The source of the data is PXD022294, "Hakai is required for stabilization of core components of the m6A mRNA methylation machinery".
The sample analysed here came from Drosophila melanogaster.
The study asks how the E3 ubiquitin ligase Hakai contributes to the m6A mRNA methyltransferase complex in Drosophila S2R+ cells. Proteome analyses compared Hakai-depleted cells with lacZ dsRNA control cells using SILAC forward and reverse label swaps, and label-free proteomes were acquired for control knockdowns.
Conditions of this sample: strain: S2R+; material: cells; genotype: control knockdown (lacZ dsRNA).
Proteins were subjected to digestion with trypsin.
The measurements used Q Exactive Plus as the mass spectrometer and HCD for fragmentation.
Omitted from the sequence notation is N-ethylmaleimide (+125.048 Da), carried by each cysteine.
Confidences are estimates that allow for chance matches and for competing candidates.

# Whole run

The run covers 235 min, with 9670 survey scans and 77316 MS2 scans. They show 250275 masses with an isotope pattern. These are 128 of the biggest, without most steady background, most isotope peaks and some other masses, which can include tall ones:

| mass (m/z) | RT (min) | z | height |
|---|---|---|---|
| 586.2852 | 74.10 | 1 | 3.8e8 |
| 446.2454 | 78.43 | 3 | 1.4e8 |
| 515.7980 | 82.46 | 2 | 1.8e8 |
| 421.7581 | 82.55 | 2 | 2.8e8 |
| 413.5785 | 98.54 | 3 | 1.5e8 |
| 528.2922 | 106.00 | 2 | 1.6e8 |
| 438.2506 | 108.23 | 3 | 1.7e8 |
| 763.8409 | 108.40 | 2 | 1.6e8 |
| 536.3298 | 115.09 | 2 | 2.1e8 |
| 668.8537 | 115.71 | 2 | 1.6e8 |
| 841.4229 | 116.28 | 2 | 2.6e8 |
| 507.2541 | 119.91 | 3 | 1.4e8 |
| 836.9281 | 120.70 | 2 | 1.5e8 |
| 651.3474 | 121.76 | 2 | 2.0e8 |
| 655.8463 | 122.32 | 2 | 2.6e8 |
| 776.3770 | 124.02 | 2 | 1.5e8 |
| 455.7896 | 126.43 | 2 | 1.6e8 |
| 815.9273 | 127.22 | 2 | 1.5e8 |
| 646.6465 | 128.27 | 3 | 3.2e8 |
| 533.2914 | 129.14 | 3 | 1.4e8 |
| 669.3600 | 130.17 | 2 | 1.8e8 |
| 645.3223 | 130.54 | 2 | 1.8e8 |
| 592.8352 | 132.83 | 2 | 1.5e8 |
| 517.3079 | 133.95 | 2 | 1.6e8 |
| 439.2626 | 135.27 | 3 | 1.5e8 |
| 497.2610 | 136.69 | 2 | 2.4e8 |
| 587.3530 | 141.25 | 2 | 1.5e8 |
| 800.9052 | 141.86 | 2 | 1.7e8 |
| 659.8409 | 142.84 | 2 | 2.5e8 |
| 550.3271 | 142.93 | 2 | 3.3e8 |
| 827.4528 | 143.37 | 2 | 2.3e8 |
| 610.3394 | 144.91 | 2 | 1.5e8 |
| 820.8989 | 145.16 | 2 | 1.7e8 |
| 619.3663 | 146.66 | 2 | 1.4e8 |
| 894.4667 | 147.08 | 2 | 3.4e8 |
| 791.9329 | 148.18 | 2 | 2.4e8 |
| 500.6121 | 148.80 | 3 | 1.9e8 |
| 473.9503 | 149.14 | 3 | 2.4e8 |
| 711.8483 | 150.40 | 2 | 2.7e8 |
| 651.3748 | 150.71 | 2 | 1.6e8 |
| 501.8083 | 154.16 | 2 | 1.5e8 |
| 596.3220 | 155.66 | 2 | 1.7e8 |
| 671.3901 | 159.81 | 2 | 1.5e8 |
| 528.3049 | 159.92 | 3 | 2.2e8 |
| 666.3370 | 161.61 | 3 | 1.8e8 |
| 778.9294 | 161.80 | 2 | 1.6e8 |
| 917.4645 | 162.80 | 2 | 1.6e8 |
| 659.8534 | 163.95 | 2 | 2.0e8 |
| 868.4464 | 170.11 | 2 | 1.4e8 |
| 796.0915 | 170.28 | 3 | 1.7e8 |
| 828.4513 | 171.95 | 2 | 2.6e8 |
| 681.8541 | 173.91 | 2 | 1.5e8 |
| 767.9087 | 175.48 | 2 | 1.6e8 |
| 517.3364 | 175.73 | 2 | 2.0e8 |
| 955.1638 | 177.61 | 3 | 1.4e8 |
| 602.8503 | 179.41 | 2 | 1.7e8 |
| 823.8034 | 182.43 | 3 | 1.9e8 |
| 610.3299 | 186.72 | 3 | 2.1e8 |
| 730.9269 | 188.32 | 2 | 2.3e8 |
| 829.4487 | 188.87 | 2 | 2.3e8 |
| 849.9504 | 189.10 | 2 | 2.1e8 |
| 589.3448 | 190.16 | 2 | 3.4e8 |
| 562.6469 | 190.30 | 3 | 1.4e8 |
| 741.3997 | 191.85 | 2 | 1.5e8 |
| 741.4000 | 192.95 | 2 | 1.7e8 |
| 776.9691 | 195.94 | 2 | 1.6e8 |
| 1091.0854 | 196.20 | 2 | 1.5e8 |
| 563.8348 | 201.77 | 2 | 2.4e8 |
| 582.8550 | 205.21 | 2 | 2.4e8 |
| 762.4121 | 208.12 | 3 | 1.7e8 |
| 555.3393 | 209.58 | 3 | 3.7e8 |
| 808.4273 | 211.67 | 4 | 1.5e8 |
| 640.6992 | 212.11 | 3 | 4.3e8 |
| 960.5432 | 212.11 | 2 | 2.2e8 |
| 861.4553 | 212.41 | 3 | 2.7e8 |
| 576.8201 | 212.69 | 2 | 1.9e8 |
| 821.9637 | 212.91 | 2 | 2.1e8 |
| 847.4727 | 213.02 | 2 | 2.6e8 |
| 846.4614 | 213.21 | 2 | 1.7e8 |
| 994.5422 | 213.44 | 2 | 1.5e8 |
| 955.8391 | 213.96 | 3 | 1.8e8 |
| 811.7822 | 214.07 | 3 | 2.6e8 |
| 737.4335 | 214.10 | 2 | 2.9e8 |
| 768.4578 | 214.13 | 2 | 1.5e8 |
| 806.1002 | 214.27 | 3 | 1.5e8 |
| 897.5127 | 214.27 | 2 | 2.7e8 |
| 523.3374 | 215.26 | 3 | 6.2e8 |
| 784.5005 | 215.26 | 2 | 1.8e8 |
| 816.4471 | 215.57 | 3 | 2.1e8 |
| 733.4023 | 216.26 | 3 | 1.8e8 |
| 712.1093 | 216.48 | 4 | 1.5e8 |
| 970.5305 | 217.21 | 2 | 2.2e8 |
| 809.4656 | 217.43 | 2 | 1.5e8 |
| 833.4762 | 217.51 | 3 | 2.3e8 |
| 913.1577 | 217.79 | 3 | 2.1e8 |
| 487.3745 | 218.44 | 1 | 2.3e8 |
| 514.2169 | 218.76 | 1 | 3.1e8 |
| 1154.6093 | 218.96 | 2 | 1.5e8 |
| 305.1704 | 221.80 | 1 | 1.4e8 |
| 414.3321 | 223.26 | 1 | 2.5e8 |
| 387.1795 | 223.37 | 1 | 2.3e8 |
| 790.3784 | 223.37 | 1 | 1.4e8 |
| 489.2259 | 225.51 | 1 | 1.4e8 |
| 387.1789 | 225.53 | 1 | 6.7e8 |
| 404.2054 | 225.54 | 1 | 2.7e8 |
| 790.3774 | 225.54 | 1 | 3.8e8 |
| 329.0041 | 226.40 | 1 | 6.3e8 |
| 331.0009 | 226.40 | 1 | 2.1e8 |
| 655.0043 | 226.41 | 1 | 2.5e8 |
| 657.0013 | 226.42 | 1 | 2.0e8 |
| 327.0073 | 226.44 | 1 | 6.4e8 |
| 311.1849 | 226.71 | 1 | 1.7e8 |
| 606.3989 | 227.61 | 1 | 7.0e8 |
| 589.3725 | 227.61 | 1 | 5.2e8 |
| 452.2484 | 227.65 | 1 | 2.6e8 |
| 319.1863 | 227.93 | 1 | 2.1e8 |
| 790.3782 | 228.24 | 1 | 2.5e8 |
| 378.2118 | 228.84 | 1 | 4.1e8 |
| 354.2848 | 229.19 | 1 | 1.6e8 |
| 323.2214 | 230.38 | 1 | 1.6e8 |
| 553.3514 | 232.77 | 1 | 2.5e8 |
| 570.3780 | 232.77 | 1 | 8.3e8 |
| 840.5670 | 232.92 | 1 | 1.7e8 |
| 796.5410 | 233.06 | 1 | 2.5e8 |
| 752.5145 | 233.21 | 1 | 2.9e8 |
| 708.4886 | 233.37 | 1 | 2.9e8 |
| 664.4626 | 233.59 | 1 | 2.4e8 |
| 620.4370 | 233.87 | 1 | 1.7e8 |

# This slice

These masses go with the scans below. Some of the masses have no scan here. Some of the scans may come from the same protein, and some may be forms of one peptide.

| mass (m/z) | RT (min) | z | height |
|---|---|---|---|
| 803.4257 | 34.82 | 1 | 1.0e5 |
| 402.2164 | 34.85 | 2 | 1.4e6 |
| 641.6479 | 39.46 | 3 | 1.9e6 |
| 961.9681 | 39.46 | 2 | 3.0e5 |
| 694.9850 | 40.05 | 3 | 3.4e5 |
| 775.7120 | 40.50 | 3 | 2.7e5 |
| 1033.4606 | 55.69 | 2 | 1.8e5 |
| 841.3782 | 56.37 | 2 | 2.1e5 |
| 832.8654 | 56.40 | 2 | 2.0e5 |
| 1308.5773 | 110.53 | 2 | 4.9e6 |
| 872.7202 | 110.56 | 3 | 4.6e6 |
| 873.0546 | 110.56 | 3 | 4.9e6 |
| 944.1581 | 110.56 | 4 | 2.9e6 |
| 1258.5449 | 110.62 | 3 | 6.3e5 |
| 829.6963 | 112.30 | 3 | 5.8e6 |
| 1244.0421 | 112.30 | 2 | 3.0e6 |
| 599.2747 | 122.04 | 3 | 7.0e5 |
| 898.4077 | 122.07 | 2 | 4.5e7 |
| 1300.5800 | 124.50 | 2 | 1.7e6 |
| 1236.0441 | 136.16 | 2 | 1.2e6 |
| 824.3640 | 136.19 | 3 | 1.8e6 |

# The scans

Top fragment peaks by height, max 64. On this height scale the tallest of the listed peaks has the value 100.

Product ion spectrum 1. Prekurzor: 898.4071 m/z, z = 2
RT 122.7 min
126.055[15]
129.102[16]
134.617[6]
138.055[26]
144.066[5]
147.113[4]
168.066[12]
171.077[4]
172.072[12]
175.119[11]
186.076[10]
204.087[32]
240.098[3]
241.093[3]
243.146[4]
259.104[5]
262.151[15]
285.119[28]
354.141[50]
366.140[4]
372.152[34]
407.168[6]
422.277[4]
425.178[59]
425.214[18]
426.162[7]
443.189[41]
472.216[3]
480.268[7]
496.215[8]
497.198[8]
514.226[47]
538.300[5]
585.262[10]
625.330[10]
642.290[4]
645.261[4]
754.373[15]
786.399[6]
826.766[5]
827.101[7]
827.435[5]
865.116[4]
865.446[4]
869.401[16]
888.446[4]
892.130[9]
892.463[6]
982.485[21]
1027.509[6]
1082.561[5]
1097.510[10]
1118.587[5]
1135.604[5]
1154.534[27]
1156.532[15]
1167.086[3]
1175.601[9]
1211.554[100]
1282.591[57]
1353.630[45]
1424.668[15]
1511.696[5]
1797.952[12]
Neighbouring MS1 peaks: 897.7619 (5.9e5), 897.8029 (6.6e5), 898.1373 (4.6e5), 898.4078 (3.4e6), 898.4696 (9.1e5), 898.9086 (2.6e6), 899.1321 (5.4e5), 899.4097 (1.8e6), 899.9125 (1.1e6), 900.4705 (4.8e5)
Peak annotations: b2 at 171.077; GN internal at 172.072; y1 at 175.119; GNS-H2O internal at 241.093; GNS internal at 259.104; y2 at 262.151; b3 at 285.119; b4-H2O at 354.141; b4 at 372.152; b5-H2O at 425.178; y3 at 425.214; b5-NH3 at 426.162; b5 at 443.189; b6-H2O at 496.215; b6-NH3 at 497.198; b6 at 514.226; y4 at 538.300; b7 at 585.262; y5 at 625.330; b8 at 642.290; y6 at 754.373; y7 at 869.401; y8 at 982.485; y9 at 1097.510; y10 at 1154.534; y11 at 1211.554; y12 at 1282.591; y13 at 1353.630; y14 at 1424.668; y15 at 1511.696
Candidate sequences:
1. [Acetyl]-AGNSAAAGGDIDESLYSR | 0.99
Source protein: E1 ubiquitin-activating enzyme (Uba1, Q8T0L3)

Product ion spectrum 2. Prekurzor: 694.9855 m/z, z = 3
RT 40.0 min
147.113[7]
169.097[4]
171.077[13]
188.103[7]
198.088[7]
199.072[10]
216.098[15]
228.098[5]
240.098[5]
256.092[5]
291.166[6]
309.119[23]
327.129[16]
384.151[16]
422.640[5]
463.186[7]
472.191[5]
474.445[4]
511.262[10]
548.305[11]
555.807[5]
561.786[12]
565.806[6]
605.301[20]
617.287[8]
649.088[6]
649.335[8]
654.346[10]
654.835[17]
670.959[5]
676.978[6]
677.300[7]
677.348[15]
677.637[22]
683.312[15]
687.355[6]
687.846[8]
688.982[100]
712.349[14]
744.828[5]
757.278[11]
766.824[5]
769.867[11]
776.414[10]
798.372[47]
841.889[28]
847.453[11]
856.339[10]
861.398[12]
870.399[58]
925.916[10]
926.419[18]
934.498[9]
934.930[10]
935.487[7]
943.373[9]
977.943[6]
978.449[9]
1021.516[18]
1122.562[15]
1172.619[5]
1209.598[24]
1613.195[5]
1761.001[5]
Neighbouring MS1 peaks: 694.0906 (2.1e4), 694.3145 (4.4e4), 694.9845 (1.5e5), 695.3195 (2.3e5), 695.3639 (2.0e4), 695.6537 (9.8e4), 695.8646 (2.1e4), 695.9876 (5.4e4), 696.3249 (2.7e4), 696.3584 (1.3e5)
Peak annotations: y1 at 147.113; a2 at 188.103; b2-H2O at 198.088; b2-NH3 at 199.072; b2 at 216.098; y3 at 291.166; b3-NH3 at 327.129; b4-NH3 at 384.151; y10²⁺ at 511.262; y5 at 548.305; y11²⁺ at 561.786; y12²⁺ at 605.301; y13²⁺ at 654.835; y6 at 677.348; prec-H2O³⁺ at 688.982; y14²⁺ at 712.349; b8-H2O at 757.278; y15²⁺ at 769.867; y7 at 776.414; y16²⁺ at 798.372; y17²⁺ at 841.889; y8 at 847.453; b9-H2O at 856.339; y18-H2O²⁺ at 861.398; y18²⁺ at 870.399; y19-NH3²⁺ at 925.916; y19-NH3²⁺+i at 926.419; b10-H2O at 943.373; y20²⁺ at 977.943; y20²⁺+i at 978.449; y10 at 1021.516; y11 at 1122.562; y12 at 1209.598
Candidate sequences:
1. QSQGSGDDVSTSSAVEKEGSK | 0.99
Source protein: E1 ubiquitin-activating enzyme (Uba1, Q8T0L3)

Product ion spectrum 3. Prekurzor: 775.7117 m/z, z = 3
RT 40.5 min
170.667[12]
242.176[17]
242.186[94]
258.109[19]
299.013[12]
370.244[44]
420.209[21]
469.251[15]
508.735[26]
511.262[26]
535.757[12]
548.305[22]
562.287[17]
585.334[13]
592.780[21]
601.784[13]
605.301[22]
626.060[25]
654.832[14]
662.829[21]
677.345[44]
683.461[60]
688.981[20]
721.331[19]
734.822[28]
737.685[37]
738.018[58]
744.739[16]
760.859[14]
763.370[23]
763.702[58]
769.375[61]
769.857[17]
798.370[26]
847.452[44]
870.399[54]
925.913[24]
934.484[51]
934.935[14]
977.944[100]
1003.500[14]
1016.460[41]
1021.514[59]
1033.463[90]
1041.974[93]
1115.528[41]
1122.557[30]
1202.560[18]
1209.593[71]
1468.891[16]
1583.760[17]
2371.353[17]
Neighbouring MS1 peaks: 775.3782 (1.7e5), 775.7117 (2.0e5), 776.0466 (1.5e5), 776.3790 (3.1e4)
Peak annotations: b2 at 242.186; b3 at 370.244; y4 at 420.209; b10²⁺ at 508.735; y10²⁺ at 511.262; y5 at 548.305; b5 at 585.334; b12-H2O²⁺ at 592.780; b12²⁺ at 601.784; y12²⁺ at 605.301; y13²⁺ at 654.832; y6 at 677.345; y22³⁺ at 737.685; y22³⁺+i at 738.018; y15-H2O²⁺ at 760.859; prec-H2O³⁺ at 769.375; y15²⁺ at 769.857; y16²⁺ at 798.370; y8 at 847.452; y18²⁺ at 870.399; y19-NH3²⁺ at 925.913; y9 at 934.484; y20²⁺ at 977.944; y10-H2O at 1003.500; b10 at 1016.460; y10 at 1021.514; y21-NH3²⁺ at 1033.463; y21²⁺ at 1041.974; b11 at 1115.528; y11 at 1122.557; b12 at 1202.560; y12 at 1209.593
Candidate sequences:
1. LKQSQGSGDDVSTSSAVEKEGSK at M+1 | 0.99
Source protein: E1 ubiquitin-activating enzyme (Uba1, Q8T0L3)

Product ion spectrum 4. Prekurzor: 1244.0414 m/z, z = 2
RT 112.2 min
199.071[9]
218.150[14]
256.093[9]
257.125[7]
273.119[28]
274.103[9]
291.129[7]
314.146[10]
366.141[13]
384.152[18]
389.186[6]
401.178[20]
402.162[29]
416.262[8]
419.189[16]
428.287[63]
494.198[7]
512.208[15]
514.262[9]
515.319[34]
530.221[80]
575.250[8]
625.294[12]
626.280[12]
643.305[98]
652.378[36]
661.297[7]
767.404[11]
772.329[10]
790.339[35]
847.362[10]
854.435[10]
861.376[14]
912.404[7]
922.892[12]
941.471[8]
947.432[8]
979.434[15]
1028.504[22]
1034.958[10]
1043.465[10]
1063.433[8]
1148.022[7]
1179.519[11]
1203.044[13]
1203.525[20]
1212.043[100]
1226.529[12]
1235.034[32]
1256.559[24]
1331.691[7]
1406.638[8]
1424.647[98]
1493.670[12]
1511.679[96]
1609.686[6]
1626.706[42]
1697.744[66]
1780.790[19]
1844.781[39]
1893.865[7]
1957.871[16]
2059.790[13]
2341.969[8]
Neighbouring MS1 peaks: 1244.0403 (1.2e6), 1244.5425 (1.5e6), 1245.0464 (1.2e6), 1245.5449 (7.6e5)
Peak annotations: b2-H2O at 199.071; y2 at 218.150; b3-H2O at 256.093; QQ internal at 257.125; SGQ internal at 273.119; b3 at 274.103; GQQ internal at 314.146; b4-H2O at 384.152; QLM[Oxidation] internal at 389.186; SGQQ internal at 401.178; b4 at 402.162; y4 at 428.287; b5-H2O at 512.208; y5 at 515.319; b5 at 530.221; b6-H2O at 625.294; b6-NH3 at 626.280; b6 at 643.305; y6 at 652.378; y7 at 767.404; b7-H2O at 772.329; b7 at 790.339; y8 at 854.435; b8 at 861.376; b9-CH4SO at 912.404; y17²⁺ at 922.892; y9 at 941.471; y18-CH4SO²⁺ at 947.432; y18²⁺ at 979.434; y10 at 1028.504; y19-NH3²⁺ at 1034.958; y19²⁺ at 1043.465; b10 at 1063.433; y22²⁺ at 1179.519; prec-CH4SO²⁺ at 1212.043; prec-H2O²⁺ at 1235.034; y11 at 1256.559; y13-H2O at 1406.638; y13 at 1424.647; y14-H2O at 1493.670; y14 at 1511.679; y15-NH3 at 1609.686; y15 at 1626.706; y16 at 1697.744; y17-CH4SO at 1780.790; y17 at 1844.781; y18-CH4SO at 1893.865; y18 at 1957.871; b19 at 2059.790
Candidate sequences:
1. [Acetyl]-SSGQQLM[Oxidation]ADSPACSSSDHSPLAK | 0.99
Source protein: E1 ubiquitin-activating enzyme (Uba1, Q8T0L3)

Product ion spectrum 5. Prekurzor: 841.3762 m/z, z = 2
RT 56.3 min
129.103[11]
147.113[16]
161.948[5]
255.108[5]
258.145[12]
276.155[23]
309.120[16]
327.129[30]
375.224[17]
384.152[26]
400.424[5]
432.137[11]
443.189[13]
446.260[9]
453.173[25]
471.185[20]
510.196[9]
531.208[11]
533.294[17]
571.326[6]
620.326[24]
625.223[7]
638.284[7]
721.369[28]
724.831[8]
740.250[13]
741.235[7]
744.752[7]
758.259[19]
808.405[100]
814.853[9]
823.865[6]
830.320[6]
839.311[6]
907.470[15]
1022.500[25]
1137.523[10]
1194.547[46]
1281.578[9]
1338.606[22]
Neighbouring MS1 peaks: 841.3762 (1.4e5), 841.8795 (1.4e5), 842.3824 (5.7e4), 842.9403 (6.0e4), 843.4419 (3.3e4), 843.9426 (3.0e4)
Against scan 2, this peptide measures about 401.20 Da lighter. The peaks in common include that scan's y1. Moved by the same mass: scan 2's y6 to 276.155 (y2 here), y7 to 375.224 (y3 here), y8 to 446.260 (y4 here), y10 to 620.326 (y6 here), y11 to 721.369 (y7 here).
Peak annotations: y1-H2O at 129.103; y1 at 147.113; y2-H2O at 258.145; y2 at 276.155; b3-NH3 at 327.129; y3 at 375.224; b4-NH3 at 384.152; y4 at 446.260; b5-NH3 at 471.185; y5 at 533.294; y6 at 620.326; y7 at 721.369; y15-H2O²⁺ at 724.831; b8-NH3 at 758.259; y8 at 808.405; y9 at 907.470; y10 at 1022.500; y11 at 1137.523; y12 at 1194.547; y13 at 1281.578; y14 at 1338.606
Candidate sequences:
1. QSQGSGDDVSTSSAVEK | 0.99
Source protein: E1 ubiquitin-activating enzyme (Uba1, Q8T0L3)

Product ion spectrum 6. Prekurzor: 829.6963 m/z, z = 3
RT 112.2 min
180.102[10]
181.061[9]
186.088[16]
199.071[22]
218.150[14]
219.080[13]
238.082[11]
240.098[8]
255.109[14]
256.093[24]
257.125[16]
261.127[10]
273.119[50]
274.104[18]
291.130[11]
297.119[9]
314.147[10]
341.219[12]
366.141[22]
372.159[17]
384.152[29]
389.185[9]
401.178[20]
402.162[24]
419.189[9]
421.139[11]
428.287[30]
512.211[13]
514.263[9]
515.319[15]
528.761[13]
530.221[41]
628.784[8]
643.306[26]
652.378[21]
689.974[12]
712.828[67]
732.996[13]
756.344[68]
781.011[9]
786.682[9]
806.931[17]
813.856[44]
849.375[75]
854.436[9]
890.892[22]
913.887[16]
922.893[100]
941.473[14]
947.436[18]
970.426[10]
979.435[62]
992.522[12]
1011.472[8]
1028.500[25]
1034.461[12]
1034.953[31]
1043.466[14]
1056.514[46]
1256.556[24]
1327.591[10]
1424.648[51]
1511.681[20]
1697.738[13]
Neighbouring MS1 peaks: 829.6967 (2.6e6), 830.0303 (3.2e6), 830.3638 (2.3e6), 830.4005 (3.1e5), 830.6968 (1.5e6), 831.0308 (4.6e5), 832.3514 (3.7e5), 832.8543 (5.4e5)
Same neutral mass as scan 4, in a different charge state and at about the same time. Shared peaks include that scan's y10, y11, y13, y14, y16, y17²⁺, y18²⁺ and y19²⁺.
Peak annotations: GQ internal at 186.088; b2-H2O at 199.071; y2 at 218.150; M[Oxidation]A internal at 219.080; SGQ-H2O internal at 255.109; b3-H2O at 256.093; QQ internal at 257.125; LM[Oxidation] internal at 261.127; SGQ internal at 273.119; b3 at 274.104; GQQ internal at 314.147; b4-H2O at 384.152; QLM[Oxidation] internal at 389.185; SGQQ internal at 401.178; b4 at 402.162; M[Oxidation]ADS internal at 421.139; y4 at 428.287; b5-H2O at 512.211; y5 at 515.319; b5 at 530.221; y11²⁺ at 628.784; b6 at 643.306; y6 at 652.378; y13²⁺ at 712.828; y14²⁺ at 756.344; y22³⁺ at 786.682; y15²⁺ at 813.856; y16²⁺ at 849.375; y8 at 854.436; y17-CH4SO²⁺ at 890.892; y17-H2O²⁺ at 913.887; y17²⁺ at 922.893; y9 at 941.473; y18-CH4SO²⁺ at 947.436; y18-H2O²⁺ at 970.426; y18²⁺ at 979.435; y10-NH3 at 1011.472; y10 at 1028.500; y19-H2O²⁺ at 1034.461; y19-NH3²⁺ at 1034.953; y19²⁺ at 1043.466; y11 at 1256.556; y12 at 1327.591; y13 at 1424.648; y14 at 1511.681; y16 at 1697.738
Candidate sequences:
1. [Acetyl]-SSGQQLM[Oxidation]ADSPACSSSDHSPLAK | 0.99
Source protein: E1 ubiquitin-activating enzyme (Uba1, Q8T0L3)

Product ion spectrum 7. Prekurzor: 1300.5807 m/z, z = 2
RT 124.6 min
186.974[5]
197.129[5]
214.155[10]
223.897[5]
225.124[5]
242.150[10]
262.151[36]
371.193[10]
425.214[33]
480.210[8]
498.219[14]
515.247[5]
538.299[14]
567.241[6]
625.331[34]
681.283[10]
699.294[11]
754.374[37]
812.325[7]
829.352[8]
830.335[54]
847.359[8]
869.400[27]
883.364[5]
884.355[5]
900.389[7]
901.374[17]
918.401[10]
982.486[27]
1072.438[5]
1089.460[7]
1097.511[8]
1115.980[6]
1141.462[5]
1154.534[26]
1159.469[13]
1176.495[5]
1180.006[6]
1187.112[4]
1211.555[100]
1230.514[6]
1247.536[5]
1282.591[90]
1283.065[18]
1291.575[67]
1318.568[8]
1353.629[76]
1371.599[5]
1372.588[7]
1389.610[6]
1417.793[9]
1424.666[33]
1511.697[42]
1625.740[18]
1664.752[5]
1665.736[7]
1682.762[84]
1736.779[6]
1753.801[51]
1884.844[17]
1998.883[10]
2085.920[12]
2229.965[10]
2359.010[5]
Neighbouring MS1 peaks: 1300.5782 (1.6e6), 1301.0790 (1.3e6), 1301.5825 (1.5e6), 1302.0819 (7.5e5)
Relative to scan 1, the neutral mass is about 804.35 Da heavier. Shared peaks include scan 1's y8, y9, y10, y11, y12, y13, y14 and y15. Moved by the same mass: scan 1's b3 to 1089.460 (b11 here), b4 to 1176.495 (b12 here), b5 to 1247.536 (b13 here), b6 to 1318.568 (b14 here), b7 to 1389.610 (b15 here).
Peak annotations: a2 at 214.155; b2-NH3 at 225.124; b2 at 242.150; y2 at 262.151; b3 at 371.193; y3 at 425.214; b5-NH3 at 498.219; b5 at 515.247; y4 at 538.299; y5 at 625.331; b7-NH3 at 699.294; y6 at 754.374; b8-H2O at 829.352; b8-NH3 at 830.335; b8 at 847.359; y7 at 869.400; b9-H2O at 900.389; b9-NH3 at 901.374; b9 at 918.401; y8 at 982.486; b11-NH3 at 1072.438; b11 at 1089.460; y9 at 1097.511; y10 at 1154.534; b12-NH3 at 1159.469; b12 at 1176.495; y24²⁺ at 1180.006; y11 at 1211.555; b13-NH3 at 1230.514; b13 at 1247.536; y12 at 1282.591; prec-H2O²⁺ at 1291.575; b14 at 1318.568; y13 at 1353.629; b15-H2O at 1371.599; b15-NH3 at 1372.588; b15 at 1389.610; y14 at 1424.666; y15 at 1511.697; y16 at 1625.740; y17-H2O at 1664.752; y17-NH3 at 1665.736; y17 at 1682.762; y18-NH3 at 1736.779; y18 at 1753.801; y19 at 1884.844; y20 at 1998.883; y21 at 2085.920; y23 at 2229.965; y24 at 2359.010
Candidate sequences:
1. QLEGSSNMAGNSAAAGGDIDESLYSR | 0.99
Source protein: E1 ubiquitin-activating enzyme (Uba1, Q8T0L3)

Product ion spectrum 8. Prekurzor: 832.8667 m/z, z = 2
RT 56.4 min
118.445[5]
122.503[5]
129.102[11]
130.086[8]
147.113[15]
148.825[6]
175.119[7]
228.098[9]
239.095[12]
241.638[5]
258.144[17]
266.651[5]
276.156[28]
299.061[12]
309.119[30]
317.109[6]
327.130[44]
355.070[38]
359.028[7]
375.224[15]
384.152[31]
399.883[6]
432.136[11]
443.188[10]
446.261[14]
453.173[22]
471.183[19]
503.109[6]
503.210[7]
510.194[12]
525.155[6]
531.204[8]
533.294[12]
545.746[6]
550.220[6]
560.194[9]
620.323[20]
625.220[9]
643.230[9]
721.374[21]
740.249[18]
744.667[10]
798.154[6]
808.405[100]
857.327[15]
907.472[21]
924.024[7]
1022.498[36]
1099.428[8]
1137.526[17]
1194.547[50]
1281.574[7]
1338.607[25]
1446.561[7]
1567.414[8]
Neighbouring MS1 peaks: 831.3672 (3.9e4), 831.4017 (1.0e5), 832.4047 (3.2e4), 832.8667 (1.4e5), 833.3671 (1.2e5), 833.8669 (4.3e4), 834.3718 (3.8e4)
Relative to scan 5, the neutral mass is about 17.02 Da lighter. The peaks in common include scan 5's y7, y8, y9, y10, y11, y12, y13 and y14.
Peak annotations: y1-H2O at 129.102; y1-NH3 at 130.086; y1 at 147.113; y2-H2O at 258.144; y2 at 276.156; b3-H2O at 309.119; GSGD internal at 317.109; b3 at 327.130; y3 at 375.224; b4 at 384.152; a5 at 443.188; y4 at 446.261; b5-H2O at 453.173; b5 at 471.183; b6-H2O at 510.194; y5 at 533.294; y6 at 620.323; b7-H2O at 625.220; b7 at 643.230; y7 at 721.374; b8-H2O at 740.249; y8 at 808.405; b9 at 857.327; y9 at 907.472; y10 at 1022.498; y11 at 1137.526; y12 at 1194.547; y13 at 1281.574; y14 at 1338.607
Candidate sequences:
1. [Gln->pyro-Glu]-QSQGSGDDVSTSSAVEK | 0.99
Source protein: E1 ubiquitin-activating enzyme (Uba1, Q8T0L3)

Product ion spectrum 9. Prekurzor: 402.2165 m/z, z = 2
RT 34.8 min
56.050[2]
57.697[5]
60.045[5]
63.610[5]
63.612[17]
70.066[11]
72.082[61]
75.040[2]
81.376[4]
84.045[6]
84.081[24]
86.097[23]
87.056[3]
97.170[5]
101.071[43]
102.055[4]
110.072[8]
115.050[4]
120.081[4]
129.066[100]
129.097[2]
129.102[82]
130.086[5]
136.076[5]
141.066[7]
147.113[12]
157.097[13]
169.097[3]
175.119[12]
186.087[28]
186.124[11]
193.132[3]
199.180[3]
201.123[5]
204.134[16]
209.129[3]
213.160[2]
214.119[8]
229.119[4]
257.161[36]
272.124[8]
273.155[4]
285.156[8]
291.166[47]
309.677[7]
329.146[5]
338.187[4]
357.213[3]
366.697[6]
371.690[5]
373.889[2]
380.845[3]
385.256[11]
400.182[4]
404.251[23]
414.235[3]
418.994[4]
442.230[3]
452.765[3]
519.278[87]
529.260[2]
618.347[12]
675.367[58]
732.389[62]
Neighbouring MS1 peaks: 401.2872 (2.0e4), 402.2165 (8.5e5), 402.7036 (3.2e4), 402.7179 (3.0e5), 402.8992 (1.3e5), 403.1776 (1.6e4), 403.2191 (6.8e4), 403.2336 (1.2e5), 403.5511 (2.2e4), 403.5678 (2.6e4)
Peak annotations: imm S at 60.045; imm V at 72.082; imm K-NH3 at 84.081; imm L/I at 86.097; GG-CO internal at 87.056; a2 at 101.071; GG internal at 115.050; b2 at 129.066; y1-H2O at 129.102; y1-NH3 at 130.086; y1 at 147.113; GV internal at 157.097; b3 at 186.087; y2-H2O at 186.124; IS internal at 201.123; y2 at 204.134; GGV internal at 214.119; DI internal at 229.119; a4 at 257.161; GVD internal at 272.124; y3-H2O at 273.155; b4 at 285.156; y3 at 291.166; y6²⁺ at 309.677; GGVD internal at 329.146; y7²⁺ at 338.187; y8²⁺ at 366.697; b5 at 400.182; y4 at 404.251; y5 at 519.278; y6 at 618.347; y7 at 675.367; y8 at 732.389
Candidate sequences:
1. AGGVDISGK | 0.99
Source protein: E1 ubiquitin-activating enzyme (Uba1, Q8T0L3)

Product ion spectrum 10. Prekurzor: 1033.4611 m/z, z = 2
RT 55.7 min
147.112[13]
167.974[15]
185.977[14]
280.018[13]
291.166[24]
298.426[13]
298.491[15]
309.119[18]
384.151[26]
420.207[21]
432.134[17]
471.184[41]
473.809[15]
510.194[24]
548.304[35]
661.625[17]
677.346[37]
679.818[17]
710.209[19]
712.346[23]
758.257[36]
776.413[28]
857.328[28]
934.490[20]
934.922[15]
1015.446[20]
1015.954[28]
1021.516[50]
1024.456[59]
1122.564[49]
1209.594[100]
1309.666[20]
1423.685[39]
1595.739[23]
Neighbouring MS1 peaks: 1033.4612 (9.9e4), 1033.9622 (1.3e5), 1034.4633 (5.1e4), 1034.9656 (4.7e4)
Against scan 2, this peptide measures about 17.03 Da lighter. Shared peaks include that scan's y3, y5, y6, y7, y10, y11, y12 and y14²⁺.
Peak annotations: y1 at 147.112; y3 at 291.166; b3-H2O at 309.119; b4 at 384.151; y4 at 420.207; b5 at 471.184; b6-H2O at 510.194; y5 at 548.304; y6 at 677.346; y14²⁺ at 712.346; b8 at 758.257; y7 at 776.413; b9 at 857.328; y9 at 934.490; y10 at 1021.516; prec-H2O²⁺ at 1024.456; y11 at 1122.564; y12 at 1209.594; y14 at 1423.685; y16 at 1595.739
Candidate sequences:
1. [Gln->pyro-Glu]-QSQGSGDDVSTSSAVEKEGSK | 0.99
Source protein: E1 ubiquitin-activating enzyme (Uba1, Q8T0L3)

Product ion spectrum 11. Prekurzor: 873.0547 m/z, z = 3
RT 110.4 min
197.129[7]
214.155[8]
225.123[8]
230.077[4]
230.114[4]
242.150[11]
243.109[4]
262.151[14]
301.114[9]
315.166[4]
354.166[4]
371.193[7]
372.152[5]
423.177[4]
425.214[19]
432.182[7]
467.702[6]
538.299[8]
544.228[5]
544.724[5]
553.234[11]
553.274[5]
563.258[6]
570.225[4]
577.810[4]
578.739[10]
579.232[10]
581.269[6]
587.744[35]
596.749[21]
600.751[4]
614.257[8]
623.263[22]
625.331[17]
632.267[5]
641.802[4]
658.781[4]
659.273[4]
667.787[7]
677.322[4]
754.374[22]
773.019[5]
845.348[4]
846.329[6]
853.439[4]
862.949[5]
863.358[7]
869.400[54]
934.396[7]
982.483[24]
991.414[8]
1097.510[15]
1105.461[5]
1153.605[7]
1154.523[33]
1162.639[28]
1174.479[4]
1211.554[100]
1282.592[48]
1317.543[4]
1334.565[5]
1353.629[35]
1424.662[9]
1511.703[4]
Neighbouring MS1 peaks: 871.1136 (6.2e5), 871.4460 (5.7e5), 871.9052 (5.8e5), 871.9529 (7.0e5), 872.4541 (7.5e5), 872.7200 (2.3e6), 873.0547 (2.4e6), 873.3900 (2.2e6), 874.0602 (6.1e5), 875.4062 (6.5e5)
Peak annotations: a2 at 214.155; b2-NH3 at 225.123; GGD internal at 230.077; SAA internal at 230.114; b2 at 242.150; AGN internal at 243.109; y2 at 262.151; AGGD internal at 301.114; b3-NH3 at 354.166; b3 at 371.193; y3 at 425.214; y4 at 538.299; y5 at 625.331; y12²⁺ at 641.802; y13²⁺ at 677.322; y6 at 754.374; b8-H2O at 845.348; b8-NH3 at 846.329; b8 at 863.358; y7 at 869.400; b9 at 934.396; y8 at 982.483; b10 at 991.414; y9 at 1097.510; b11 at 1105.461; y10 at 1154.523; b12-H2O at 1174.479; y11 at 1211.554; y12 at 1282.592; b14-NH3 at 1317.543; b14 at 1334.565; y13 at 1353.629; y14 at 1424.662; y15 at 1511.703
Candidate sequences:
1. QLEGSSNM[Oxidation]AGNSAAAGGDIDESLYSR at M+1 | 0.99
Source protein: E1 ubiquitin-activating enzyme (Uba1, Q8T0L3)

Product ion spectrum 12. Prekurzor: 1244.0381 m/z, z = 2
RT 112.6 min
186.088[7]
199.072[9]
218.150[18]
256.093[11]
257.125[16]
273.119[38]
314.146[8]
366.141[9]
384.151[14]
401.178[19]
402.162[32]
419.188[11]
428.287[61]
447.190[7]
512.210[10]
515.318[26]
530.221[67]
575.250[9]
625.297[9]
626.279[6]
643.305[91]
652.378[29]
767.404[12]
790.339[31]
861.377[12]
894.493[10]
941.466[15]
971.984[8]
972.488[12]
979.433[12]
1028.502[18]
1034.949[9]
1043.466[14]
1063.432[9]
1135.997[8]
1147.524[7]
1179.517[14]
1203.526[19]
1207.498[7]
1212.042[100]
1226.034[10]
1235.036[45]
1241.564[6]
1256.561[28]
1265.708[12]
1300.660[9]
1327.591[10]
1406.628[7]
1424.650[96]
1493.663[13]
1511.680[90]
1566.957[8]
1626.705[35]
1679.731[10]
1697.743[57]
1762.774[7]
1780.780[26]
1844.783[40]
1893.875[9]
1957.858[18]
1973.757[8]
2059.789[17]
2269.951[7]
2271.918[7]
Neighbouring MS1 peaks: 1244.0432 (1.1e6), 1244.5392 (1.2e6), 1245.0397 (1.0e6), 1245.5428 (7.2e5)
The same neutral mass as scan 6, in a different charge state and at about the same time. The peaks in common include scan 6's y10, y11, y12, y13, y14, y16, y18²⁺ and y19²⁺.
Peak annotations: GQ internal at 186.088; b2-H2O at 199.072; y2 at 218.150; b3-H2O at 256.093; QQ internal at 257.125; SGQ internal at 273.119; GQQ internal at 314.146; b4-H2O at 384.151; SGQQ internal at 401.178; b4 at 402.162; y4 at 428.287; LM[Oxidation]AD internal at 447.190; b5-H2O at 512.210; y5 at 515.318; b5 at 530.221; b6-H2O at 625.297; b6-NH3 at 626.279; b6 at 643.305; y6 at 652.378; y7 at 767.404; b7 at 790.339; b8 at 861.377; y9 at 941.466; y18²⁺ at 979.433; y10 at 1028.502; y19-NH3²⁺ at 1034.949; y19²⁺ at 1043.466; b10 at 1063.432; y21²⁺ at 1135.997; y22-CH4SO²⁺ at 1147.524; y22²⁺ at 1179.517; prec-CH4SO²⁺ at 1212.042; prec-H2O²⁺ at 1235.036; y11 at 1256.561; y12 at 1327.591; y13-H2O at 1406.628; y13 at 1424.650; y14-H2O at 1493.663; y14 at 1511.680; y15 at 1626.705; y16-H2O at 1679.731; y16 at 1697.743; y17-CH4SO at 1780.780; y17 at 1844.783; y18-CH4SO at 1893.875; y18 at 1957.858; b19 at 2059.789; b21 at 2269.951
Candidate sequences:
1. [Acetyl]-SSGQQLM[Oxidation]ADSPACSSSDHSPLAK | 0.99
Source protein: E1 ubiquitin-activating enzyme (Uba1, Q8T0L3)

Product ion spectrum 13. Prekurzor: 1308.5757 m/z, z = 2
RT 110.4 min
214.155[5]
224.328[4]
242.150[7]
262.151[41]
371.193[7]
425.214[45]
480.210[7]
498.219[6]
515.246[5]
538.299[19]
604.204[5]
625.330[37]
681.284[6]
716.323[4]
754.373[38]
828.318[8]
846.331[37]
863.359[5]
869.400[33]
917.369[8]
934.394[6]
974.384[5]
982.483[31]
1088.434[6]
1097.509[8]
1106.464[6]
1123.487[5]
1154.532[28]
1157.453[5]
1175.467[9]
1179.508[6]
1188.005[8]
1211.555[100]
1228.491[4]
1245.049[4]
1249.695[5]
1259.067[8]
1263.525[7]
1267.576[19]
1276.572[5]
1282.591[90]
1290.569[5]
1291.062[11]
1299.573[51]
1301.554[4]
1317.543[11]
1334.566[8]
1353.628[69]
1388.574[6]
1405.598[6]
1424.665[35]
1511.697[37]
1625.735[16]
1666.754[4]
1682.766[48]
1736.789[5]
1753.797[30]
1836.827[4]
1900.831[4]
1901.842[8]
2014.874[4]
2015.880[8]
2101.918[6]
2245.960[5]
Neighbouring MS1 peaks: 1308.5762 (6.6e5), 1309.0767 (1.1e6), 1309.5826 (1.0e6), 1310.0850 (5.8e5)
Relative to scan 7, this peptide measures about 15.99 Da heavier. Shared peaks include scan 7's y11, y12, y13, y14, y15, y16, y17 and y18. Moved by the same mass: that scan's b8 to 863.359, b9 to 934.394, b13 to 1263.525, b14 to 1334.566, b15 to 1405.598.
Peak annotations: a2 at 214.155; b2 at 242.150; y2 at 262.151; b3 at 371.193; y3 at 425.214; b5-NH3 at 498.219; b5 at 515.246; y4 at 538.299; y5 at 625.330; b7 at 716.323; y6 at 754.373; b8-NH3 at 846.331; b8 at 863.359; y7 at 869.400; b9-NH3 at 917.369; b9 at 934.394; b10-NH3 at 974.384; y8 at 982.483; b11-NH3 at 1088.434; y9 at 1097.509; y23²⁺ at 1123.487; y10 at 1154.532; b12-NH3 at 1175.467; y24²⁺ at 1188.005; y11 at 1211.555; b13 at 1263.525; prec-CH4SO²⁺ at 1276.572; y12 at 1282.591; prec-H2O²⁺ at 1299.573; b14-NH3 at 1317.543; b14 at 1334.566; y13 at 1353.628; b15-NH3 at 1388.574; b15 at 1405.598; y14 at 1424.665; y15 at 1511.697; y16 at 1625.735; y17 at 1682.766; y18 at 1753.797; y19-CH4SO at 1836.827; y19 at 1900.831; y19+i at 1901.842; y20 at 2014.874; y20+i at 2015.880; y21 at 2101.918; y23 at 2245.960
Candidate sequences:
1. QLEGSSNM[Oxidation]AGNSAAAGGDIDESLYSR | 0.99
Source protein: E1 ubiquitin-activating enzyme (Uba1, Q8T0L3)

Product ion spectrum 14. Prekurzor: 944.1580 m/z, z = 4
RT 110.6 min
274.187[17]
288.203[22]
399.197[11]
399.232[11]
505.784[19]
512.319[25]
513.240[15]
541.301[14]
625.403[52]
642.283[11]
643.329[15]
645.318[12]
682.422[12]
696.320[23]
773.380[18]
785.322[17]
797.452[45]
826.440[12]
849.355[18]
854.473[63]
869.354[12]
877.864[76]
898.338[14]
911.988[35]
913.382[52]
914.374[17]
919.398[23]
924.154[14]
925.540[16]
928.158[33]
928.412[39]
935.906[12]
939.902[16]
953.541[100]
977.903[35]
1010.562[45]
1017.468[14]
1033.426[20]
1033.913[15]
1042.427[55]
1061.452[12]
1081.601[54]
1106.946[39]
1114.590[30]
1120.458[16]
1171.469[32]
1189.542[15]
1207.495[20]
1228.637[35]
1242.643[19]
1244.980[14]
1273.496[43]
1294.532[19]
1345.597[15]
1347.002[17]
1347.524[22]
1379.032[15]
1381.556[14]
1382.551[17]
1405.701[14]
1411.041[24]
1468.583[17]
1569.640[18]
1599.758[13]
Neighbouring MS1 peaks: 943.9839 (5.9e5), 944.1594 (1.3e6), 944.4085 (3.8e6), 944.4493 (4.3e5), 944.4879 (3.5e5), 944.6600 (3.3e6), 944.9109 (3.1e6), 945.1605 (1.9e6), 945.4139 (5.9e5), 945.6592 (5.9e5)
Peak annotations: y3 at 399.197; b3 at 399.232; b10²⁺ at 505.784; b4 at 512.319; y4 at 513.240; b11²⁺ at 541.301; b5 at 625.403; y5 at 642.283; b13²⁺ at 643.329; b6 at 682.422; y14²⁺ at 785.322; b7 at 797.452; y16²⁺ at 849.355; b8 at 854.473; y17-NH3²⁺ at 869.354; y17²⁺ at 877.864; y25³⁺ at 898.338; y18²⁺ at 913.382; y7 at 919.398; a9 at 925.540; prec-CH4SO⁴⁺ at 928.158; prec-CH4SO⁴⁺+i at 928.412; prec-NH3⁴⁺ at 939.902; b9 at 953.541; y19²⁺ at 977.903; b10 at 1010.562; y8 at 1033.426; y20-NH3²⁺ at 1033.913; y20²⁺ at 1042.427; b11 at 1081.601; y21²⁺ at 1106.946; y9 at 1120.458; y22²⁺ at 1171.469; y10 at 1207.495; b12 at 1228.637; y23²⁺ at 1244.980; y24²⁺ at 1273.496; y11 at 1294.532; y25²⁺ at 1347.002; y12 at 1381.556; y12+i at 1382.551; y27²⁺ at 1411.041; y13 at 1468.583; y14 at 1569.640
Candidate sequences:
1. RLELLGDGVGAM[Oxidation]GM[Oxidation]EEEEAGGATSSSSSNNYENHDK | 0.99
Source protein: E1 ubiquitin-activating enzyme (Uba1, Q8T0L3)

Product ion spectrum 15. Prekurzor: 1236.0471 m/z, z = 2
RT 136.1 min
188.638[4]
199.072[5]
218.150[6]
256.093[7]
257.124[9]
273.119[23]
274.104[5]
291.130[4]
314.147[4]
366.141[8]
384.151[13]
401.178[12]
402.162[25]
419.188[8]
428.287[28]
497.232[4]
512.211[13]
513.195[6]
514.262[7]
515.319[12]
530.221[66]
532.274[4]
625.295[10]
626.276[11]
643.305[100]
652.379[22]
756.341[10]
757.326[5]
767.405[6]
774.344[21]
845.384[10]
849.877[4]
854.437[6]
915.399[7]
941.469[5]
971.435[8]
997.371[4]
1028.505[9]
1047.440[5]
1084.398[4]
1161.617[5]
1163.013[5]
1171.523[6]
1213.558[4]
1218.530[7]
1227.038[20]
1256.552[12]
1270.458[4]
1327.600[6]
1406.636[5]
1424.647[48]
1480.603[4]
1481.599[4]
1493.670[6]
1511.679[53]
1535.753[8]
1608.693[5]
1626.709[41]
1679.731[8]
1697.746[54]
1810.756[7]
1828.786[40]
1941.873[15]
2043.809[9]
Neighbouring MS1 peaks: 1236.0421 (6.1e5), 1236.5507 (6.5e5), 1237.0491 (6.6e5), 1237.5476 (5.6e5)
Relative to scan 12, this peptide measures about 15.98 Da lighter. Recurring here: that scan's y9, y10, y11, y12, y13, y14, y15 and y16. Shifted by that mass: that scan's b7 to 774.344, b8 to 845.384, b10 to 1047.440, b19 to 2043.809, y17 to 1828.786.
Peak annotations: b2-H2O at 199.072; y2 at 218.150; b3-H2O at 256.093; QQ internal at 257.124; SGQ internal at 273.119; b3 at 274.104; GQQ internal at 314.147; b4-H2O at 384.151; SGQQ internal at 401.178; b4 at 402.162; y4 at 428.287; b5-H2O at 512.211; b5-NH3 at 513.195; y5 at 515.319; b5 at 530.221; b6-H2O at 625.295; b6-NH3 at 626.276; b6 at 643.305; y6 at 652.379; y14²⁺ at 756.341; b7-NH3 at 757.326; y7 at 767.405; b7 at 774.344; b8 at 845.384; y8 at 854.437; y9 at 941.469; y18²⁺ at 971.435; y10 at 1028.505; b10 at 1047.440; y22²⁺ at 1171.523; prec-H2O²⁺ at 1227.038; y11 at 1256.552; y12 at 1327.600; y13-H2O at 1406.636; y13 at 1424.647; y14-H2O at 1493.670; y14 at 1511.679; y15-H2O at 1608.693; y15 at 1626.709; y16-H2O at 1679.731; y16 at 1697.746; y17 at 1828.786; y18 at 1941.873; b19 at 2043.809
Candidate sequences:
1. [Acetyl]-SSGQQLMADSPACSSSDHSPLAK | 0.99
Source protein: E1 ubiquitin-activating enzyme (Uba1, Q8T0L3)

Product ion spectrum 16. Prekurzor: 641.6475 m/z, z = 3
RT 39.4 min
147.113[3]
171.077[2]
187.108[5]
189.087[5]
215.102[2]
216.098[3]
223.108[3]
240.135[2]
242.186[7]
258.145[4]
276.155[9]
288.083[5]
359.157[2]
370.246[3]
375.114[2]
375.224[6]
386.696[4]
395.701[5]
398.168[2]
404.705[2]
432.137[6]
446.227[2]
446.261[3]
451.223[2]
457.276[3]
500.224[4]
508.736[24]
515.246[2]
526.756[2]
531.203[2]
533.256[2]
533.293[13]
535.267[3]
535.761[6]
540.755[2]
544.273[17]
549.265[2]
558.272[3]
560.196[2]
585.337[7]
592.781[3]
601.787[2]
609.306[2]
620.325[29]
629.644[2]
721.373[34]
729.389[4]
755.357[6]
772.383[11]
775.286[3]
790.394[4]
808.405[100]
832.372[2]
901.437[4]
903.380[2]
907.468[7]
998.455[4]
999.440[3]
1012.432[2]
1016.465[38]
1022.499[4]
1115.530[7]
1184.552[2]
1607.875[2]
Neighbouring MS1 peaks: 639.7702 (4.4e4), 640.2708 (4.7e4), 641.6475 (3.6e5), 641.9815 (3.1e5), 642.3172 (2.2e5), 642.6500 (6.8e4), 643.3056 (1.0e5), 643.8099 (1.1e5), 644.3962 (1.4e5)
Compared with scan 5, the neutral mass is about 241.18 Da heavier. Shared peaks include scan 5's y3, y4, y5, y6, y7, y8, y9 and y10.
Peak annotations: y1 at 147.113; ST-H2O internal at 171.077; VS internal at 187.108; ST internal at 189.087; DV internal at 215.102; QS internal at 216.098; b2 at 242.186; y2-H2O at 258.145; y2 at 276.155; GDD internal at 288.083; b3 at 370.246; SGDD internal at 375.114; y3 at 375.224; y8-H2O²⁺ at 395.701; y8²⁺ at 404.705; y4 at 446.261; b9²⁺ at 451.223; b4 at 457.276; b10-NH3²⁺ at 500.224; b10²⁺ at 508.736; y5 at 533.293; b11-H2O²⁺ at 549.265; b11²⁺ at 558.272; b5 at 585.337; b12-H2O²⁺ at 592.781; b12²⁺ at 601.787; y6 at 620.325; y7 at 721.373; b7 at 729.389; y8-H2O at 790.394; y8 at 808.405; y17-H2O²⁺ at 832.372; b9 at 901.437; y9 at 907.468; b10-H2O at 998.455; b10-NH3 at 999.440; b10 at 1016.465; y10 at 1022.499; b11 at 1115.530; b12-H2O at 1184.552
Candidate sequences:
1. LKQSQGSGDDVSTSSAVEK | 0.99
Source protein: E1 ubiquitin-activating enzyme (Uba1, Q8T0L3)

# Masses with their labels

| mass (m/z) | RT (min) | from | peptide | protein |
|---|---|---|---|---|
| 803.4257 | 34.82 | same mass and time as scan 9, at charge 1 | AGGVDISGK | Uba1 |
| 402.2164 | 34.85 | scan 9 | AGGVDISGK | Uba1 |
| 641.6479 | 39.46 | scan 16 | LKQSQGSGDDVSTSSAVEK | Uba1 |
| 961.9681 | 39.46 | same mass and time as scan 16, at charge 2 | LKQSQGSGDDVSTSSAVEK | Uba1 |
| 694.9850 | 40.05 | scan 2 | QSQGSGDDVSTSSAVEKEGSK | Uba1 |
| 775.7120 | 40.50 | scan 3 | LKQSQGSGDDVSTSSAVEKEGSK at M+1 | Uba1 |
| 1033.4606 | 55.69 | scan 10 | [Gln->pyro-Glu]-QSQGSGDDVSTSSAVEKEGSK | Uba1 |
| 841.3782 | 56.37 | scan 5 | QSQGSGDDVSTSSAVEK | Uba1 |
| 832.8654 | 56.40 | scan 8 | [Gln->pyro-Glu]-QSQGSGDDVSTSSAVEK | Uba1 |
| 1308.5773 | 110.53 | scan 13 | QLEGSSNM[Oxidation]AGNSAAAGGDIDESLYSR | Uba1 |
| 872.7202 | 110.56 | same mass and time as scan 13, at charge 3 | QLEGSSNM[Oxidation]AGNSAAAGGDIDESLYSR | Uba1 |
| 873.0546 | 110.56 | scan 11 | QLEGSSNM[Oxidation]AGNSAAAGGDIDESLYSR at M+1 | Uba1 |
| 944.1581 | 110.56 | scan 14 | RLELLGDGVGAM[Oxidation]GM[Oxidation]EEEEAGGATSSSSSNNYENHDK | Uba1 |
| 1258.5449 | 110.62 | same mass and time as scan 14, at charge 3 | RLELLGDGVGAM[Oxidation]GM[Oxidation]EEEEAGGATSSSSSNNYENHDK | Uba1 |
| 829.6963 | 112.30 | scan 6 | [Acetyl]-SSGQQLM[Oxidation]ADSPACSSSDHSPLAK | Uba1 |
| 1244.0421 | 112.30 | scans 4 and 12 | [Acetyl]-SSGQQLM[Oxidation]ADSPACSSSDHSPLAK | Uba1 |
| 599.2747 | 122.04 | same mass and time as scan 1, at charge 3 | [Acetyl]-AGNSAAAGGDIDESLYSR | Uba1 |
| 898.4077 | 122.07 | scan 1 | [Acetyl]-AGNSAAAGGDIDESLYSR | Uba1 |
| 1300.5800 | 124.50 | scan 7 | QLEGSSNMAGNSAAAGGDIDESLYSR | Uba1 |
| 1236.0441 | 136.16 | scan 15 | [Acetyl]-SSGQQLMADSPACSSSDHSPLAK | Uba1 |
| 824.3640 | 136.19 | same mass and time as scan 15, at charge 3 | [Acetyl]-SSGQQLMADSPACSSSDHSPLAK | Uba1 |

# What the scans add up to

- Scans 1, 2, 3, 4, 5, 6, 7, 8, 9, 10, 11, 12, 13, 14, 15 and 16: 9 peptides of E1 ubiquitin-activating enzyme (Uba1, Q8T0L3). These scans cover residues 2-24, 27-71, 108-130 and 177-202 of its 1191 residues.